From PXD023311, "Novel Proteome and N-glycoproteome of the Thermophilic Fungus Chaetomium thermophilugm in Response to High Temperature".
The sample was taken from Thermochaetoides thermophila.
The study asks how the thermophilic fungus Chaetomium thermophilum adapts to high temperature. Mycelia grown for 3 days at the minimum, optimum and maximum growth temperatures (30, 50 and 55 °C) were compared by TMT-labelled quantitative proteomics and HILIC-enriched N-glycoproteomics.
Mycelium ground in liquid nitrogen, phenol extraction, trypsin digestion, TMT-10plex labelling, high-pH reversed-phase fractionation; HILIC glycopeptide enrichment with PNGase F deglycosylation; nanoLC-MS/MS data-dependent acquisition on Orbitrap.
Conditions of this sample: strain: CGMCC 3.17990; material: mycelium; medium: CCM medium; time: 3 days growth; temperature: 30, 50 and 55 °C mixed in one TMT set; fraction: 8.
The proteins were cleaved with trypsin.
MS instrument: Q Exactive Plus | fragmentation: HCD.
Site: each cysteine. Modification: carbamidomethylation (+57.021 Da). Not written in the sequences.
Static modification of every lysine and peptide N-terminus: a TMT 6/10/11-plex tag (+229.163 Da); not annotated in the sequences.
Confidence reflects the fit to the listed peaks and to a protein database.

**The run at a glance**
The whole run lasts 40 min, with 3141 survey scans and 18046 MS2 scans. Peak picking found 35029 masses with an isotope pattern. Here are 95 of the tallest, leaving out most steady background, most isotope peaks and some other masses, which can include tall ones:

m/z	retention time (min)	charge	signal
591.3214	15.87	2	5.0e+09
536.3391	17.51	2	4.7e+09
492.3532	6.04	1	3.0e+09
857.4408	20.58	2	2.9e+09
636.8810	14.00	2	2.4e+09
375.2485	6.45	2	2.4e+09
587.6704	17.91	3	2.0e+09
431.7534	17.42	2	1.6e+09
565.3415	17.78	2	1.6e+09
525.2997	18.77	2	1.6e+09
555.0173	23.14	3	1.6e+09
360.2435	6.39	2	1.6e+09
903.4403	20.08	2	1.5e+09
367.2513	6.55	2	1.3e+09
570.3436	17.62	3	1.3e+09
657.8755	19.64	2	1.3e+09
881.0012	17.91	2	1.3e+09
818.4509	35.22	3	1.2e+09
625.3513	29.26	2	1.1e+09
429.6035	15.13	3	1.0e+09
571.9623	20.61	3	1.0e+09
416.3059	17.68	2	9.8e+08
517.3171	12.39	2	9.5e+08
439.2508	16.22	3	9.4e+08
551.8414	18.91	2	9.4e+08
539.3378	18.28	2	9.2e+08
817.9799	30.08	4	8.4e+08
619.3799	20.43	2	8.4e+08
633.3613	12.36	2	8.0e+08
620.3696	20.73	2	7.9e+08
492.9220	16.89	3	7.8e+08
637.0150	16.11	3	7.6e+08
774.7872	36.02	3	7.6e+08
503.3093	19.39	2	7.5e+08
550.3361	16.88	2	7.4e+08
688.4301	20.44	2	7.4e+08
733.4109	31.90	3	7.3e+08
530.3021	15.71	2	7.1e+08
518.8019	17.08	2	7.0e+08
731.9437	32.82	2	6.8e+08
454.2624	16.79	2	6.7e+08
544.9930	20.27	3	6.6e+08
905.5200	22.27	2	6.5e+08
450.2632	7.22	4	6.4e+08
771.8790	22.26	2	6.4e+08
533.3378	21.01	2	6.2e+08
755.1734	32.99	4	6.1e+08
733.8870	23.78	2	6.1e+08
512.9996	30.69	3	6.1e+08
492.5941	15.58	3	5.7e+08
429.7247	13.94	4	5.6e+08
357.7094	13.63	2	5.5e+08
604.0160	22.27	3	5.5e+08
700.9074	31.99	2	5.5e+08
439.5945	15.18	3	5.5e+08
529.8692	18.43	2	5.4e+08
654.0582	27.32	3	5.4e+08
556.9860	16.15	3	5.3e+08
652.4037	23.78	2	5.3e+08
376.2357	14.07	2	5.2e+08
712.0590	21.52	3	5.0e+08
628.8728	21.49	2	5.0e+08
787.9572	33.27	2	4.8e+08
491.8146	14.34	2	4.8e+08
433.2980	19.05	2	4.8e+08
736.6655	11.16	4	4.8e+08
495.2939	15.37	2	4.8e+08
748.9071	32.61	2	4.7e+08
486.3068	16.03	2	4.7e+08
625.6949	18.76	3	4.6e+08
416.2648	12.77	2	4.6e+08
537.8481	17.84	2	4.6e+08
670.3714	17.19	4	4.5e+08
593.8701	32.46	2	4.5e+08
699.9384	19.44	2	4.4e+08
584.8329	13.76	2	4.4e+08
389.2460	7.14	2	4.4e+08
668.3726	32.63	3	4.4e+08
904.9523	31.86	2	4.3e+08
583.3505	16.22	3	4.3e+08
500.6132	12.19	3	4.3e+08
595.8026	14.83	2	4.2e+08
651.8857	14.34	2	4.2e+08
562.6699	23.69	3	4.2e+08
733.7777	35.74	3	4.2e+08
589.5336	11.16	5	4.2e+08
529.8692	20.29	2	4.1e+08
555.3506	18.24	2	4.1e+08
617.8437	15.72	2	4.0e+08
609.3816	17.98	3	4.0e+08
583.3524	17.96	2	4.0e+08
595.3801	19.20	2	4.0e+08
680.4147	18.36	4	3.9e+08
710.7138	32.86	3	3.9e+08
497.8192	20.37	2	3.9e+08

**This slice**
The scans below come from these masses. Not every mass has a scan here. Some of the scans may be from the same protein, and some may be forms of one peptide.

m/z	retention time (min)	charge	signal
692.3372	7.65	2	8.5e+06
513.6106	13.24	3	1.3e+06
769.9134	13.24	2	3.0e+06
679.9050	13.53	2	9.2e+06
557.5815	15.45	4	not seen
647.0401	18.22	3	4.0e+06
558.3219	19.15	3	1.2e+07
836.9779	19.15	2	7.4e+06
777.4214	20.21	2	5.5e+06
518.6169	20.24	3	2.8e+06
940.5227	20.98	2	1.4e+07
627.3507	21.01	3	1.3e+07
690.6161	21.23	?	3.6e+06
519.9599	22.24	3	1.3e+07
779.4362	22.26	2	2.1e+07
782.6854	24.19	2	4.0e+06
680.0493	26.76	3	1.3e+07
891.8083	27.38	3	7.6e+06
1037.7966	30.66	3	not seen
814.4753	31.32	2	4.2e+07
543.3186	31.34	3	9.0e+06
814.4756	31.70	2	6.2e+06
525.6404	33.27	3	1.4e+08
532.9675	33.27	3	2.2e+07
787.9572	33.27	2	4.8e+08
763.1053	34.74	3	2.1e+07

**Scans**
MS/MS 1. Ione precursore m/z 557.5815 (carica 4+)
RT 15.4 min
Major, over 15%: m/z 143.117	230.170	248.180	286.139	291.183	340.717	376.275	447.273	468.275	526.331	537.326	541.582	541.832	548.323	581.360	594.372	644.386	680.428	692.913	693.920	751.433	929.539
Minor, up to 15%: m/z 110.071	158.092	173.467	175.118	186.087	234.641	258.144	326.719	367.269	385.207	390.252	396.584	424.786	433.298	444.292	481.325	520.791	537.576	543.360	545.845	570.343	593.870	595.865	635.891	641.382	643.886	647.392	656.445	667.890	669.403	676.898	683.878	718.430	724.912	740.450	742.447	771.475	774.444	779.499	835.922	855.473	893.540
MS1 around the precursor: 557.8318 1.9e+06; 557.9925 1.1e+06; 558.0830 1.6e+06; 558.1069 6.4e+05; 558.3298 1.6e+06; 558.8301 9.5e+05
Peak identities:
ion	m/z
y1	376.275
y2 2+	367.269
y3 2+	424.786
y4 2+	481.325
y5 2+	545.845
y6 2+	594.372
y6 3+	396.584
y7 2+	667.890
y8 2+	724.912
y9 2+	774.444
b2	468.275
b2 2+	234.641
b3	581.360
b3 2+	291.183
b4	680.428
b4 2+	340.717
b5	779.499
b5 2+	390.252
b6	893.540
b6 2+	447.273
b7 2+	520.791
y7-CH4SO 2+	635.891
y8-CH4SO 2+	692.913
y9-CH4SO 2+	742.447
prec-CH4SO 4+	541.582
imm(H)	110.071
whole tag	230.170
prec-CH4SO 4+ 13C	541.832
Possible identities:
1) THIVVNM(ox)PELDKK | 0.99
From: CTP synthase (CTHT_0000390, G0RXU2, Chaetomium thermophilum)

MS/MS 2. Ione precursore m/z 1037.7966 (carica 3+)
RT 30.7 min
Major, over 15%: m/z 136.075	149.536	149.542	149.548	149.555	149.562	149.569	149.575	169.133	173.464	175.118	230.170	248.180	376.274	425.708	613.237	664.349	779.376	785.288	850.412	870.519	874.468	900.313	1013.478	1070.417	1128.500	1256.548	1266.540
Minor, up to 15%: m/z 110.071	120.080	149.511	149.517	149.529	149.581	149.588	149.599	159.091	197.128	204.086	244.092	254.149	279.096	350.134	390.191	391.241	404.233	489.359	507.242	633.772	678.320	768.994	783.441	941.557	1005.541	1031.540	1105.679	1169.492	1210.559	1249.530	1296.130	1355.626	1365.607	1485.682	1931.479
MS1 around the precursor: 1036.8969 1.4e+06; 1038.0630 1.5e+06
Peak identities:
ion	m/z
y1	175.118
y4	613.237
y6	785.288
y7	900.313
y9	1070.417
y10	1169.492
y11	1266.540
y11 2+	633.772
y12	1365.607
b2	404.233
b4	664.349
b5	779.376
b6	850.412
b7	1013.478
b8	1128.500
b9	1256.548
b10	1355.626
VP-CO internal	169.133
VP internal	197.128
DQ internal	244.092
PVG internal	254.149
YD internal	279.096
YDA internal	350.134
imm(F)	120.080
imm(Y)	136.075
whole tag	230.170
Possible identities:
1) SSPYDAYDQVEFDVPVGIN(deam)GDCYDR | 0.99
From: NADH-ubiquinone oxidoreductase 49 kDa subunit-like protein (CTHT_0057080, G0SCG0, Chaetomium thermophilum)

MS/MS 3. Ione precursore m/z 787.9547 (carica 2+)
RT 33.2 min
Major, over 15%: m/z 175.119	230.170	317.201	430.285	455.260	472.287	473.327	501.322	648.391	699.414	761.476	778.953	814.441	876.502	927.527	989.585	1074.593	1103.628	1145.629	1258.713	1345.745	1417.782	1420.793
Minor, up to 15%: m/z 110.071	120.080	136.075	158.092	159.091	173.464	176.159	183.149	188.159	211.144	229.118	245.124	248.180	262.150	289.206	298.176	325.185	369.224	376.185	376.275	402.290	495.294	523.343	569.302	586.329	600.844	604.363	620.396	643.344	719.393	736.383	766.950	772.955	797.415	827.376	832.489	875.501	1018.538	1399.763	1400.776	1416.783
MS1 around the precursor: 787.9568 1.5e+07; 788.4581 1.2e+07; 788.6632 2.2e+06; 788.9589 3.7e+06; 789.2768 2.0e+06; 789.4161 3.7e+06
Peak identities:
ion	m/z
y1	175.119
y2	262.150
y4	472.287
y5	586.329
y6	699.414
y7	814.441
y8	927.527
y9	1074.593
y10	1145.629
y11	1258.713
b1	317.201
b2	430.285
b3	501.322
b4	648.391
b5	761.476
b6	876.502
b7	989.585
b8	1103.628
y1-NH3	158.092
y2-NH3	245.124
y4-NH3	455.260
y5-NH3	569.302
y7-NH3	797.415
a1	289.206
a2	402.290
a3	473.327
a4	620.396
prec-H2O 2+	778.953
PL-CO internal	183.149
PL internal	211.144
LD internal	229.118
PLS internal	298.176
INP internal	325.185
FLD internal	376.185
imm(F)	120.080
whole tag	230.170
Possible identities:
1) SLAFLDINPLSR | 0.99
From: Adenosine 5'-monophosphoramidase HNT1 (CTHT_0017560, G0S2K6, Chaetomium thermophilum)

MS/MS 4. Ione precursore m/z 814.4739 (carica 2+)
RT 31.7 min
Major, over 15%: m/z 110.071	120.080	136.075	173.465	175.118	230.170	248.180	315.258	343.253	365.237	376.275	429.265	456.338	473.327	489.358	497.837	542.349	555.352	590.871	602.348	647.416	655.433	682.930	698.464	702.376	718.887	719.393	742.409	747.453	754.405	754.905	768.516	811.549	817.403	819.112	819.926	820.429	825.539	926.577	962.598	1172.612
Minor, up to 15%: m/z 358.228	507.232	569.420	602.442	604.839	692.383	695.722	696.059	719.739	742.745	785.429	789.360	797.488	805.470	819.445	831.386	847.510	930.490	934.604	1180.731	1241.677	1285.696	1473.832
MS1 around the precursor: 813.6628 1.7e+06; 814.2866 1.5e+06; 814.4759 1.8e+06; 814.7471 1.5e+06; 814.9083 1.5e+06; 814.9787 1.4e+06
Peak identities:
ion	m/z
y1	175.118
y6	702.376
y7	817.403
y8	930.490
y10	1172.612
y11	1285.696
b1	343.253
b2	456.338
b3	569.420
b4	698.464
b5	811.549
b6	926.577
b9	1241.677
a1	315.258
prec-H2O 2+	805.470
whole tag	230.170
Possible identities:
1) LILELN(deam)GEEIVR | 0.99
From: NADH-ubiquinone oxidoreductase 49 kDa subunit-like protein (CTHT_0057080, G0SCG0, Chaetomium thermophilum)

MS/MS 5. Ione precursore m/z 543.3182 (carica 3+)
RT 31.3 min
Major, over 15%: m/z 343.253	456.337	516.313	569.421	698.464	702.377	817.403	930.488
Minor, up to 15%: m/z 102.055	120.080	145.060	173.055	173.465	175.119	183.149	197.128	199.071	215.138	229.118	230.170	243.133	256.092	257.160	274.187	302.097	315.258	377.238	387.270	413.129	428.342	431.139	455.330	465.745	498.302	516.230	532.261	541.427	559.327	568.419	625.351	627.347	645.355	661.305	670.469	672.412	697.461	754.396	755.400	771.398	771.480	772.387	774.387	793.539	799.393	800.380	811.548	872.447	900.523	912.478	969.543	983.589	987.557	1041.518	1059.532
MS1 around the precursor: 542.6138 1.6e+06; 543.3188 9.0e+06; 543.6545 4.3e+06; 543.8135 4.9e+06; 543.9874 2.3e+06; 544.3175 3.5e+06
The same neutral mass as scan 4, in a different charge state and at about the same time. Recurring here: scan 4's b2, b3, b4, b5, y1, y6, y7 and y8.
Peak identities:
ion	m/z
y1	175.119
y2	274.187
y3	387.270
y4	516.313
y5	645.355
y6	702.377
y7	817.403
y8	930.488
y8 2+	465.745
y9	1059.532
b1	343.253
b2	456.337
b3	569.421
b4	698.464
b5	811.548
b7	983.589
y2-NH3	257.160
y4-H2O	498.302
y5-H2O	627.347
y7-H2O	799.393
y7-NH3	800.380
y8-H2O	912.478
y9-H2O	1041.518
b5-H2O	793.539
a1	315.258
a2	428.342
a3	541.427
a4	670.469
N(deam)G-CO internal	145.060
N(deam)G internal	173.055
LE-CO internal	215.138
LN(deam) internal	229.118
LE internal	243.133
N(deam)GE internal	302.097
N(deam)GEE internal	431.139
imm(E)	102.055
whole tag	230.170
Possible identities:
1) LILELN(deam)GEEIVR | 0.99
From: NADH-ubiquinone oxidoreductase 49 kDa subunit-like protein (CTHT_0057080, G0SCG0, Chaetomium thermophilum)

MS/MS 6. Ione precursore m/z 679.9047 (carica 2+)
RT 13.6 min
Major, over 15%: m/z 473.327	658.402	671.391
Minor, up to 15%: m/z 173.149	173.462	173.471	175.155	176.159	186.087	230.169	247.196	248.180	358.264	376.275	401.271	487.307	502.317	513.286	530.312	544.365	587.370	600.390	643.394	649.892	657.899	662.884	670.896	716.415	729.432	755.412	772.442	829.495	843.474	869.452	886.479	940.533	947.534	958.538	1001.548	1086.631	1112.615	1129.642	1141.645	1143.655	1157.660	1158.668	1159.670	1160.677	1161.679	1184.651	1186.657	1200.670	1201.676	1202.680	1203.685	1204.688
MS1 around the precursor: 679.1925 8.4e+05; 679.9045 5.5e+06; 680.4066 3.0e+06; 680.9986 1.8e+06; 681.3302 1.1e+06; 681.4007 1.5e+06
Peak identities: none
Possible identities: unknown

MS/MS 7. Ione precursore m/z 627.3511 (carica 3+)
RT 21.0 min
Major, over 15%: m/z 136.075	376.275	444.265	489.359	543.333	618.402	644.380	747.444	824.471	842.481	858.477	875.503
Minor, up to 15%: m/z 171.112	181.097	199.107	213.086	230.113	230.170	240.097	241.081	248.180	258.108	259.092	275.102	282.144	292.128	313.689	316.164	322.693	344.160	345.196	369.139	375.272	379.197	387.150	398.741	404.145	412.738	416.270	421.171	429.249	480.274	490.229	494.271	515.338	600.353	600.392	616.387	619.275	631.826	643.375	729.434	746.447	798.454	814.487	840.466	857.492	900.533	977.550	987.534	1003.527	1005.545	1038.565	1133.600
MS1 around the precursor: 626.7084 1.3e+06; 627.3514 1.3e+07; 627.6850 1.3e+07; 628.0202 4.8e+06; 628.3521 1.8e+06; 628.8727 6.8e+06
Peak identities:
ion	m/z
y1	376.275
y2	489.359
y3	618.402
y4	747.444
y5	875.503
y6	1038.565
b1	345.196
b2	444.265
b3	543.333
b4	644.380
b6	842.481
b7	1005.545
b8	1133.600
y3-H2O	600.392
y4-H2O	729.434
y5-H2O	857.492
y5-NH3	858.477
y5-H2O 2+	429.249
b6-H2O	824.471
b7-H2O	987.534
a2	416.270
a3	515.338
a4	616.387
a6	814.487
a7	977.550
TP-CO internal	171.112
TP-H2O internal	181.097
TP internal	199.107
QE-CO internal	230.113
QE-H2O internal	240.097
EE-H2O internal	241.081
QE internal	258.108
EE internal	259.092
YQ internal	292.128
QEE-H2O internal	369.139
QEE internal	387.150
YQE internal	421.171
PTYQ internal	490.229
PTYQE internal	619.275
imm(Y)	136.075
whole tag	230.170
Possible identities:
1) DVVTPTYQEELK | 0.99
From: CTP synthase (CTHT_0000390, G0RXU2, Chaetomium thermophilum)

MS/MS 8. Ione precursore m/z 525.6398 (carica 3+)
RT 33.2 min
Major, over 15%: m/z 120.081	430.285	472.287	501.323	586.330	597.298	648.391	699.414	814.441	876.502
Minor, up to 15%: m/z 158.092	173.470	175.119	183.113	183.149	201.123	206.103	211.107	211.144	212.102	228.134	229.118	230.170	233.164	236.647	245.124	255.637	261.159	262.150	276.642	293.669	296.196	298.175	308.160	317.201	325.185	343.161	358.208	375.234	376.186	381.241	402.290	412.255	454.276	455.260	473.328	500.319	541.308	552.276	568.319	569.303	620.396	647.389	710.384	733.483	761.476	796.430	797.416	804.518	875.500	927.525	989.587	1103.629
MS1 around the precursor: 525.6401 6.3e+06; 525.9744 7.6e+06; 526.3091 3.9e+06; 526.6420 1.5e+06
The same neutral mass as scan 3, at another charge and at about the same time. The peaks in common include that scan's b8, y1, y2, y4, y5, y6, y7 and y8.
Peak identities:
ion	m/z
y1	175.119
y2	262.150
y3	375.234
y4	472.287
y4 2+	236.647
y5	586.330
y5 2+	293.669
y6	699.414
y7	814.441
y8	927.525
b1	317.201
b2	430.285
b3	501.323
b4	648.391
b5	761.476
b6	876.502
b7	989.587
b8	1103.629
y1-NH3	158.092
y2-NH3	245.124
y3-NH3	358.208
y4-H2O	454.276
y4-NH3	455.260
y4-NH3 2+	228.134
y5-H2O	568.319
y5-NH3	569.303
y7-H2O	796.430
y7-NH3	797.416
a2	402.290
a3	473.328
a4	620.396
a5	733.483
LS-H2O internal	183.113
PL-CO internal	183.149
LS internal	201.123
PL internal	211.144
NP internal	212.102
LD internal	229.118
FL-CO internal	233.164
FL internal	261.159
PLS internal	298.175
INP internal	325.185
DIN internal	343.161
FLD internal	376.186
imm(F)	120.081
whole tag	230.170
Possible identities:
1) SLAFLDINPLSR | 0.99
From: Adenosine 5'-monophosphoramidase HNT1 (CTHT_0017560, G0S2K6, Chaetomium thermophilum)

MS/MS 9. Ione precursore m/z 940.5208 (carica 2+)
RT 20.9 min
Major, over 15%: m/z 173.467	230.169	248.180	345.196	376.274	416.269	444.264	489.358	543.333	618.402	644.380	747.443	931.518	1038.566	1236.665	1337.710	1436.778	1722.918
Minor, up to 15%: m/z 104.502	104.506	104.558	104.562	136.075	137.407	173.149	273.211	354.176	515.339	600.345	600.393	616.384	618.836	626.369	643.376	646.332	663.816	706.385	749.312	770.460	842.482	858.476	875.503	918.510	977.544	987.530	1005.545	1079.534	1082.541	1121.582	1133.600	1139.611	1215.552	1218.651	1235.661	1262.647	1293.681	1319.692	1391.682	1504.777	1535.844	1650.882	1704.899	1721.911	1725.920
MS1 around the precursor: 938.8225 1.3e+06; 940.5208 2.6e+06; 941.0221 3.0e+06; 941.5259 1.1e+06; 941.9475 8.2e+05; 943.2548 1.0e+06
Same neutral mass as scan 7, at another charge and at about the same time. Shared peaks include scan 7's b7, b8, y1, y2, y3, y4, y5 and y6.
Peak identities:
ion	m/z
y1	376.274
y2	489.358
y3	618.402
y4	747.443
y5	875.503
y6	1038.566
y7	1139.611
y8	1236.665
y8 2+	618.836
y9	1337.710
y10	1436.778
y11	1535.844
b1	345.196
b2	444.264
b3	543.333
b4	644.380
b6	842.482
b7	1005.545
b8	1133.600
b9	1262.647
b10	1391.682
b11	1504.777
y3-H2O	600.393
y5-NH3	858.476
y8-H2O	1218.651
y9-H2O	1319.692
b4-H2O	626.369
b7-H2O	987.530
a2	416.269
a3	515.339
a4	616.384
a7	977.544
prec-H2O 2+	931.518
imm(Y)	136.075
whole tag	230.169
Possible identities:
1) DVVTPTYQEELK | 0.99
From: CTP synthase (CTHT_0000390, G0RXU2, Chaetomium thermophilum)

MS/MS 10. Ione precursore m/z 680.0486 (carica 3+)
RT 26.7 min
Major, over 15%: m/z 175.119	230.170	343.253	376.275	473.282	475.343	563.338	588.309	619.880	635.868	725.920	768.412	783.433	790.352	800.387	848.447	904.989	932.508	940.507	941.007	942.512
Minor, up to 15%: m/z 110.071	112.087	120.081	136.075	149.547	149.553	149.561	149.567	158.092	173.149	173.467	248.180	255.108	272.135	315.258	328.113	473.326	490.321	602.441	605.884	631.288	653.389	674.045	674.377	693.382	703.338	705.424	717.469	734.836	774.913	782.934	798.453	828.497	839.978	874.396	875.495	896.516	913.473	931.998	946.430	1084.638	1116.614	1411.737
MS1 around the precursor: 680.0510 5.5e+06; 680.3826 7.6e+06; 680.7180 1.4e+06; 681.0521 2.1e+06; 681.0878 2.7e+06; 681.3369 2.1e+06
Peak identities:
ion	m/z
y1	175.119
y4	473.282
y5	588.309
y6	703.338
y7	800.387
y8	913.473
y9 2+	635.868
y10 2+	693.382
y11 2+	774.913
y12 2+	848.447
b1	343.253
b2	490.321
b3	653.389
b4	768.412
b5 2+	563.338
b6 2+	619.880
b8 2+	725.920
b9 2+	783.433
b10 2+	839.978
b11 2+	875.495
b12 2+	932.508
y1-NH3	158.092
y2-NH3	272.135
a1	315.258
prec-H2O 3+	674.045
prec-NH3 3+	674.377
PDD internal	328.113
imm(R-NH3)	112.087
imm(F)	120.081
imm(Y)	136.075
whole tag	230.170
Possible identities:
1) LFYDKLPDDIANR | 0.99
From: uracil phosphoribosyltransferase (CTHT_0028000, G0S7F9, Chaetomium thermophilum)

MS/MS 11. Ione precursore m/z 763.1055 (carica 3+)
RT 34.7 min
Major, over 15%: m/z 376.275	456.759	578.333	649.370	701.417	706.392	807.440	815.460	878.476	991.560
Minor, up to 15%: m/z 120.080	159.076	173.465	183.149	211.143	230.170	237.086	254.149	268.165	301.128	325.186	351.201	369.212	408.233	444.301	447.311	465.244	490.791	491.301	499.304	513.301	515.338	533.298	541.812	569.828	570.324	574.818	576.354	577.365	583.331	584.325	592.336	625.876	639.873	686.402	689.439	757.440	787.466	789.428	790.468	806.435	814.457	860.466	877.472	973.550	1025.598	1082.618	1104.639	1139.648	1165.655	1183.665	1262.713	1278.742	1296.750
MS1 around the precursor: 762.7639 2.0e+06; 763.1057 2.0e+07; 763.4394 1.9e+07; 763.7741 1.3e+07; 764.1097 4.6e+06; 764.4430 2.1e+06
Peak identities:
ion	m/z
y1	376.275
y2	491.301
y3	578.333
y4	649.370
y4 2+	325.186
y5	706.392
y6	807.440
y7	878.476
y8	991.560
y9	1104.639
y11	1262.713
b2	444.301
b3	515.338
b4	701.417
b5	815.460
b7	1025.598
b8	1082.618
b9	1183.665
b10	1296.750
y6-H2O	789.428
y7-H2O	860.466
y8-H2O	973.550
b9-H2O	1165.655
b10-H2O	1278.742
a5	787.466
GT internal	159.076
PL-CO internal	183.149
PL internal	211.143
PLG internal	268.165
WN internal	301.128
PLGT internal	369.212
whole tag	230.170
Possible identities:
1) TLAWNPLGTLIATGASDK | 0.99
From: WD40 repeat-containing protein (CTHT_0010010, G0S0H2, Chaetomium thermophilum)

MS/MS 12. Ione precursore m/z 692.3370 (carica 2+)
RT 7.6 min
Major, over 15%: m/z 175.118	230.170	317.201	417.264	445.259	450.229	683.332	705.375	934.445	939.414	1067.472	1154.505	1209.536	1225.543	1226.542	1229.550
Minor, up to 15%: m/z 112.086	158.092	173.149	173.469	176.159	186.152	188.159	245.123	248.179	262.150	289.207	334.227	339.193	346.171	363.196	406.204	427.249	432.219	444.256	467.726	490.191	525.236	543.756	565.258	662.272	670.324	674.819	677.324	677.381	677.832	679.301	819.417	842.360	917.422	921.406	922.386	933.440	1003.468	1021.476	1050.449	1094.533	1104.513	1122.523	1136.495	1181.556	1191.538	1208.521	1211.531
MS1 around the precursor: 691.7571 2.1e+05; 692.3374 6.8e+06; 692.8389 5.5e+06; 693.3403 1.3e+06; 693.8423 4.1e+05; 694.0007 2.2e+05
Peak identities:
ion	m/z
y1	175.118
y2	262.150
y3	363.196
y4	450.229
y5	565.258
y6	679.301
y7	842.360
y8	939.414
y9	1067.472
b1	317.201
b2	445.259
b4	705.375
b5	819.417
b6	934.445
b7	1021.476
b8	1122.523
y1-NH3	158.092
y2-NH3	245.123
y3-NH3	346.171
y4-H2O	432.219
y6-NH3	662.272
y8-H2O	921.406
y8-NH3	922.386
y9-NH3	1050.449
y9-H2O 2+	525.236
b2-H2O	427.249
b6-NH3	917.422
b7-H2O	1003.468
b8-H2O	1104.513
b9-H2O	1191.538
a1	289.207
a2	417.264
a4	677.381
a8	1094.533
prec-H2O 2+	683.332
PYND internal	490.191
imm(R-NH3)	112.086
whole tag	230.170
Possible identities:
1) SQPYNDSTSR | 0.99
From: WD40 repeat-containing protein (CTHT_0010010, G0S0H2, Chaetomium thermophilum)

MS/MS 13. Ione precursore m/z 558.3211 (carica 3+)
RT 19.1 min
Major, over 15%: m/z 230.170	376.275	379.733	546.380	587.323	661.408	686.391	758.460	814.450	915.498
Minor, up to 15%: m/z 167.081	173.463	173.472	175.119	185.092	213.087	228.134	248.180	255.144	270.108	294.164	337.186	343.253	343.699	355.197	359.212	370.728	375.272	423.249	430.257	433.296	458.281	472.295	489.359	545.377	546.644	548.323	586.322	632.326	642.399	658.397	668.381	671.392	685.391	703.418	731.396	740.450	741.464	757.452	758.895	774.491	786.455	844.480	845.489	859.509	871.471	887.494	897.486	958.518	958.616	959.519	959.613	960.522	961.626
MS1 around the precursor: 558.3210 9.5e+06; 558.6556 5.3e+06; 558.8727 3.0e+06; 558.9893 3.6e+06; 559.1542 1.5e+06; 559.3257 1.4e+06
Peak identities:
ion	m/z
y1	376.275
y2	489.359
y3	546.380
y4	661.408
y5	758.460
y5 2+	379.733
y6	859.509
y6 2+	430.257
b1	359.212
b2	458.281
b3	587.323
b4	686.391
b5	814.450
b6	915.498
y5-H2O	740.450
y5-H2O 2+	370.728
b4-H2O	668.381
b6-H2O	897.486
a4	658.397
a5	786.455
PD-CO internal	185.092
PD internal	213.087
VQ internal	228.134
PDG internal	270.108
whole tag	230.170
Possible identities:
1) EVEVQTPDGIK | 0.99
From: Amine oxidase domain-containing protein (CTHT_0057670, G0SCL6, Chaetomium thermophilum)

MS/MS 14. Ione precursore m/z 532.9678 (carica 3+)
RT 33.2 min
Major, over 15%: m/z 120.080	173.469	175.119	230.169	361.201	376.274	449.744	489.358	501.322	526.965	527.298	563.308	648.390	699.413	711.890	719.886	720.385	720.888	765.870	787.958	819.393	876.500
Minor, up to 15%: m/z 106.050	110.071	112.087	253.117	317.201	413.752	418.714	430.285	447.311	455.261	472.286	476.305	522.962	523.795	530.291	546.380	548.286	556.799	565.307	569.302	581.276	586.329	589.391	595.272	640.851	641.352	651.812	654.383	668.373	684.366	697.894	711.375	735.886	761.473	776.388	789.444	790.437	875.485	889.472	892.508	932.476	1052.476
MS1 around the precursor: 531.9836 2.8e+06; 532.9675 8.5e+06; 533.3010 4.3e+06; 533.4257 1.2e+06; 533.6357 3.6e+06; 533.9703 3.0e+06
Against scan 8, this peptide measures about 21.98 Da heavier. Recurring here: that scan's b2, b3, b4, b5, y1, y4, y5 and y6.
Peak identities:
ion	m/z
y1	175.119
y4	472.286
y5	586.329
y6	699.413
y7 2+	418.714
y11 2+	640.851
b1	317.201
b2	430.285
b3	501.322
b4	648.390
b5	761.473
y4-NH3	455.261
y5-NH3	569.302
y7-NH3	819.393
y8-NH3	932.476
prec-H2O 3+	526.965
imm(R-NH3)	112.087
imm(F)	120.080
whole tag	230.169
prec-H2O 3+ 13C	527.298
y11 2+ 13C	641.352
Possible identities:
1) SLAFLDINPLSR and a sodium ion in place of a proton (+21.982 Da), position not fixed by the fragments | 0.90
From: Adenosine 5'-monophosphoramidase HNT1 (CTHT_0017560, G0S2K6, Chaetomium thermophilum)

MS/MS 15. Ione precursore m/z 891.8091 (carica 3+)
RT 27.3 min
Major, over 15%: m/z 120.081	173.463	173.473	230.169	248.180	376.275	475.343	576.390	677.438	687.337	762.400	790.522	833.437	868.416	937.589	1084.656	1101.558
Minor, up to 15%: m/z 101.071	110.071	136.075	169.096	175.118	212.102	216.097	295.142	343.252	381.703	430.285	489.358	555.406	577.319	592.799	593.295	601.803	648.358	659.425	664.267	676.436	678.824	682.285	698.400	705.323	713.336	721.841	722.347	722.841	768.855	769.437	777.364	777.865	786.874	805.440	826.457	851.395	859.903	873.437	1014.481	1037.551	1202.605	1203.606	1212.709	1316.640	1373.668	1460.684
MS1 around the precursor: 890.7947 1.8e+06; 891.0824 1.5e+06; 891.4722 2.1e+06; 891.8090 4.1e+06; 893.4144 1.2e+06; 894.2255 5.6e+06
Peak identities:
ion	m/z
y1	376.275
y2	475.343
y3	576.390
y4	677.438
y5	790.522
y6	937.589
y7	1084.656
y8	1212.709
b1	343.252
b2	430.285
b3	577.319
b4	648.358
b5	762.400
b6	833.437
b9	1101.558
b10	1202.605
b11	1316.640
b12	1373.668
b13	1460.684
y4-H2O	659.425
b5-CH4SO	698.400
b6-CH4SO	769.437
b7-CH4SO	826.457
b7-NH3	873.437
b9-CH4SO	1037.551
a6	805.440
PN internal	212.102
NT internal	216.097
FF internal	295.142
imm(Q)	101.071
imm(F)	120.081
whole tag	230.169
b10 13C	1203.606
Possible identities:
1) LSM(ox)ANAGPNTNGSQFFITTVK isolated at M+1 | 0.99
From: Peptidyl-prolyl cis-trans isomerase (CTHT_0055370, G0SBZ8, Chaetomium thermophilum)

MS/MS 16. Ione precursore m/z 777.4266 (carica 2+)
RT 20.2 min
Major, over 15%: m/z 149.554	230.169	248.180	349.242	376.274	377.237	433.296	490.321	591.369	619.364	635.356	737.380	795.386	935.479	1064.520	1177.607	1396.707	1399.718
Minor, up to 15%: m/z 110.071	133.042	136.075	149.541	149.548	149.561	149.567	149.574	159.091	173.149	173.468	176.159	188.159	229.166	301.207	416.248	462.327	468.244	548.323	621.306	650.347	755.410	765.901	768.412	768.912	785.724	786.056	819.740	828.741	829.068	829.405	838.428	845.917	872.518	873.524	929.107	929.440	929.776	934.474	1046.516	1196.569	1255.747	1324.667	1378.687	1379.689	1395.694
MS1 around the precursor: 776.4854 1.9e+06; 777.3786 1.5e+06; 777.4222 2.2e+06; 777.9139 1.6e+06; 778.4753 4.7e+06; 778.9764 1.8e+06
Peak identities:
ion	m/z
y1	376.274
y3	650.347
y4	737.380
y5	838.428
y6	935.479
y6 2+	468.244
y8	1177.607
b1	377.237
b2	490.321
b3	619.364
b7	1064.520
b7-H2O	1046.516
a1	349.242
a2	462.327
a3	591.369
prec-H2O 2+	768.412
prec-NH3 2+	768.912
imm(C(cam))	133.042
whole tag	230.169
Possible identities:
1) FLEPTSCNK | 0.90
From: mevalonate kinase (CTHT_0065480, G0SG90, Chaetomium thermophilum)

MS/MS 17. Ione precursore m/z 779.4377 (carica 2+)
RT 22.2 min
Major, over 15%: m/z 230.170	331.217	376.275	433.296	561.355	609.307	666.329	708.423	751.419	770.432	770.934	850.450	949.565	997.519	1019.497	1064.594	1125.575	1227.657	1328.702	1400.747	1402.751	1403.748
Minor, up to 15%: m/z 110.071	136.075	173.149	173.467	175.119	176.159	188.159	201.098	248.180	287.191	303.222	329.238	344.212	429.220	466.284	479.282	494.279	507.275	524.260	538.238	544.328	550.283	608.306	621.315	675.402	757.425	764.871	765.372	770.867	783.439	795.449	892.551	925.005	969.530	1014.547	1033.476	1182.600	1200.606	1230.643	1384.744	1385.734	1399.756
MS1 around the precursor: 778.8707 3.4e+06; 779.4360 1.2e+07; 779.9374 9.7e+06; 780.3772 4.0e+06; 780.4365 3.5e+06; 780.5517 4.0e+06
Peak identities:
ion	m/z
y1	376.275
y2	433.296
y3	561.355
y4	708.423
y6	892.551
y7	949.565
y8	1064.594
y9	1227.657
b1	331.217
b2	494.279
b3	609.307
b4	666.329
b6	850.450
b7	997.519
b8	1125.575
b9	1182.600
y3-NH3	544.328
a1	303.222
a2	466.284
prec-H2O 2+	770.432
imm(Y)	136.075
whole tag	230.170
prec-H2O 2+ 13C	770.934
Possible identities:
1) TYDGLAFQGK | 0.99
From: uracil phosphoribosyltransferase (CTHT_0028000, G0S7F9, Chaetomium thermophilum)

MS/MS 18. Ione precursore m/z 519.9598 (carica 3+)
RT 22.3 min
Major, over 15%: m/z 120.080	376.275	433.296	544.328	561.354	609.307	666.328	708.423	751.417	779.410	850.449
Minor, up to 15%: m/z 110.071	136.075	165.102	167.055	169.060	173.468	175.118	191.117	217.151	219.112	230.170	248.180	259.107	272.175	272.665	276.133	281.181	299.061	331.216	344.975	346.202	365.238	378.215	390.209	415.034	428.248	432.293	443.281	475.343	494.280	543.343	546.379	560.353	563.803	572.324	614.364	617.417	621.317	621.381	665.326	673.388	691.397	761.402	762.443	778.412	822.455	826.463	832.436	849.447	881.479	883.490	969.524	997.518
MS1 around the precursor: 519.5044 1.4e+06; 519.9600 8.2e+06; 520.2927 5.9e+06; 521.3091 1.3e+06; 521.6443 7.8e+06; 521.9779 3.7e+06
Same neutral mass as scan 17, at another charge and at about the same time. Recurring here: that scan's b3, b4, b6, b7, y1, y2, y3 and y4.
Peak identities:
ion	m/z
y1	376.275
y2	433.296
y2 2+	217.151
y3	561.354
y3 2+	281.181
y4	708.423
b1	331.216
b2	494.280
b3	609.307
b4	666.328
b5	779.410
b6	850.449
b7	997.518
y3-H2O	543.343
y3-NH3	544.328
y3-NH3 2+	272.665
y4-NH3	691.397
y4-NH3 2+	346.202
b5-H2O	761.402
b6-H2O	832.436
a5	751.417
a6	822.455
a7	969.524
AF-CO internal	191.117
AF internal	219.112
FQ internal	276.133
imm(F)	120.080
imm(Y)	136.075
whole tag	230.170
Possible identities:
1) TYDGLAFQGK | 0.99
From: uracil phosphoribosyltransferase (CTHT_0028000, G0S7F9, Chaetomium thermophilum)

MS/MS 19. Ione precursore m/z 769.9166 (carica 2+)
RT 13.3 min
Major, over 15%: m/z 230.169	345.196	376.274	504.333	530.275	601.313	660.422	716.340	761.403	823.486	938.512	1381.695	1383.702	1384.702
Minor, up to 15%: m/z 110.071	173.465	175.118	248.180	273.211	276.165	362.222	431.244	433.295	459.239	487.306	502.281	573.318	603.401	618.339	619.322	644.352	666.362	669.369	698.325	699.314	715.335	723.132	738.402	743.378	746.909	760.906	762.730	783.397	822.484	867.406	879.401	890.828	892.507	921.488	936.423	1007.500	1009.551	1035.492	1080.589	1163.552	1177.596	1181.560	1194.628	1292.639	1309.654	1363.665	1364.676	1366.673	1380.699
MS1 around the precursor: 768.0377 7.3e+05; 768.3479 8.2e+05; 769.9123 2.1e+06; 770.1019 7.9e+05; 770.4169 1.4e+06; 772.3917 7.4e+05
Peak identities:
ion	m/z
y1	376.274
y2	504.333
y3	603.401
y4	660.422
y5	823.486
y6	938.512
y7	1009.551
y8	1080.589
y9	1194.628
b1	345.196
b2	459.239
b3	530.275
b4	601.313
b5	716.340
b6	879.401
b7	936.423
b8	1035.492
b9	1163.552
y2-NH3	487.306
y6-NH3	921.488
y9-NH3	1177.596
b5-H2O	698.325
b5-NH3	699.314
a2	431.244
a3	502.281
a4	573.318
a8	1007.500
prec-H2O 2+	760.906
prec-NH3 2+	761.403
whole tag	230.169
Possible identities:
1) DNAAN(deam)YGVQK | 0.99
From: NADH-ubiquinone oxidoreductase 49 kDa subunit-like protein (CTHT_0057080, G0SCG0, Chaetomium thermophilum)

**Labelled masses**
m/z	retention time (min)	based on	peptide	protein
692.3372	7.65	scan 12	SQPYNDSTSR	WD40 repeat-containing protein (G0S0H2)
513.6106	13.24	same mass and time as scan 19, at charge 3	DNAAN(deam)YGVQK	NADH-ubiquinone oxidoreductase 49 kDa subunit-like protein (G0SCG0)
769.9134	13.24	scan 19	DNAAN(deam)YGVQK	NADH-ubiquinone oxidoreductase 49 kDa subunit-like protein (G0SCG0)
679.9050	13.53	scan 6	unlabelled	-
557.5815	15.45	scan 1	THIVVNM(ox)PELDKK	CTP synthase (G0RXU2)
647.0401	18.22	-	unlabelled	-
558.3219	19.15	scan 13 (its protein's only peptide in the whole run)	EVEVQTPDGIK	Amine oxidase domain-containing protein (G0SCL6) (rests on one peptide)
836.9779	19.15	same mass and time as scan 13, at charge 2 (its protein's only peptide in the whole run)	EVEVQTPDGIK	Amine oxidase domain-containing protein (G0SCL6) (rests on one peptide)
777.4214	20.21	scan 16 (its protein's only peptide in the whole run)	FLEPTSCNK	mevalonate kinase (G0SG90) (rests on one peptide)
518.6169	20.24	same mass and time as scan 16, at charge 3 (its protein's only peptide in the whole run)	FLEPTSCNK	mevalonate kinase (G0SG90) (rests on one peptide)
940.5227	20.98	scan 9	DVVTPTYQEELK	CTP synthase (G0RXU2)
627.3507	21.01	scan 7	DVVTPTYQEELK	CTP synthase (G0RXU2)
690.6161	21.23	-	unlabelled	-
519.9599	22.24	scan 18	TYDGLAFQGK	uracil phosphoribosyltransferase (G0S7F9)
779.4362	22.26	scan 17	TYDGLAFQGK	uracil phosphoribosyltransferase (G0S7F9)
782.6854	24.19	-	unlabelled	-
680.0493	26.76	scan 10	LFYDKLPDDIANR	uracil phosphoribosyltransferase (G0S7F9)
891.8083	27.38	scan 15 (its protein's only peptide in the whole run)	LSM(ox)ANAGPNTNGSQFFITTVK isolated at M+1	Peptidyl-prolyl cis-trans isomerase (G0SBZ8) (rests on one peptide)
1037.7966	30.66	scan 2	SSPYDAYDQVEFDVPVGIN(deam)GDCYDR	NADH-ubiquinone oxidoreductase 49 kDa subunit-like protein (G0SCG0)
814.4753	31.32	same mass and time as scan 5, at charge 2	LILELN(deam)GEEIVR	NADH-ubiquinone oxidoreductase 49 kDa subunit-like protein (G0SCG0)
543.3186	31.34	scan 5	LILELN(deam)GEEIVR	NADH-ubiquinone oxidoreductase 49 kDa subunit-like protein (G0SCG0)
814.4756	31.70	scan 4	LILELN(deam)GEEIVR	NADH-ubiquinone oxidoreductase 49 kDa subunit-like protein (G0SCG0)
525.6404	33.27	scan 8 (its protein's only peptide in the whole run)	SLAFLDINPLSR	Adenosine 5'-monophosphoramidase HNT1 (G0S2K6) (rests on one peptide)
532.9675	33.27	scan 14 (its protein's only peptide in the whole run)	SLAFLDINPLSR with a sodium ion in place of a proton (+21.982 Da) (unlocalised)	Adenosine 5'-monophosphoramidase HNT1 (G0S2K6) (rests on one peptide)
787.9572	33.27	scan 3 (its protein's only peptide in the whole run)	SLAFLDINPLSR	Adenosine 5'-monophosphoramidase HNT1 (G0S2K6) (rests on one peptide)
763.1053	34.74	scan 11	TLAWNPLGTLIATGASDK	WD40 repeat-containing protein (G0S0H2)

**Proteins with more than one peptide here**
- Scans 1, 7 and 9: 2 peptides of CTP synthase (CTHT_0000390, G0RXU2, Chaetomium thermophilum). These scans cover residues 292-303 and 434-446 of its 580 residues.
- Scans 2, 4, 5 and 19: 3 peptides of NADH-ubiquinone oxidoreductase 49 kDa subunit-like protein (CTHT_0057080, G0SCG0, Chaetomium thermophilum). These scans cover residues 89-98, 133-144 and 348-372 of its 506 residues.
- Scans 10, 17 and 18: 2 peptides of uracil phosphoribosyltransferase (CTHT_0028000, G0S7F9, Chaetomium thermophilum). These scans cover residues 92-101 and 143-155 of its 224 residues.
- Scans 11 and 12: 2 peptides of WD40 repeat-containing protein (CTHT_0010010, G0S0H2, Chaetomium thermophilum). These scans cover residues 26-35 and 44-61 of its 339 residues.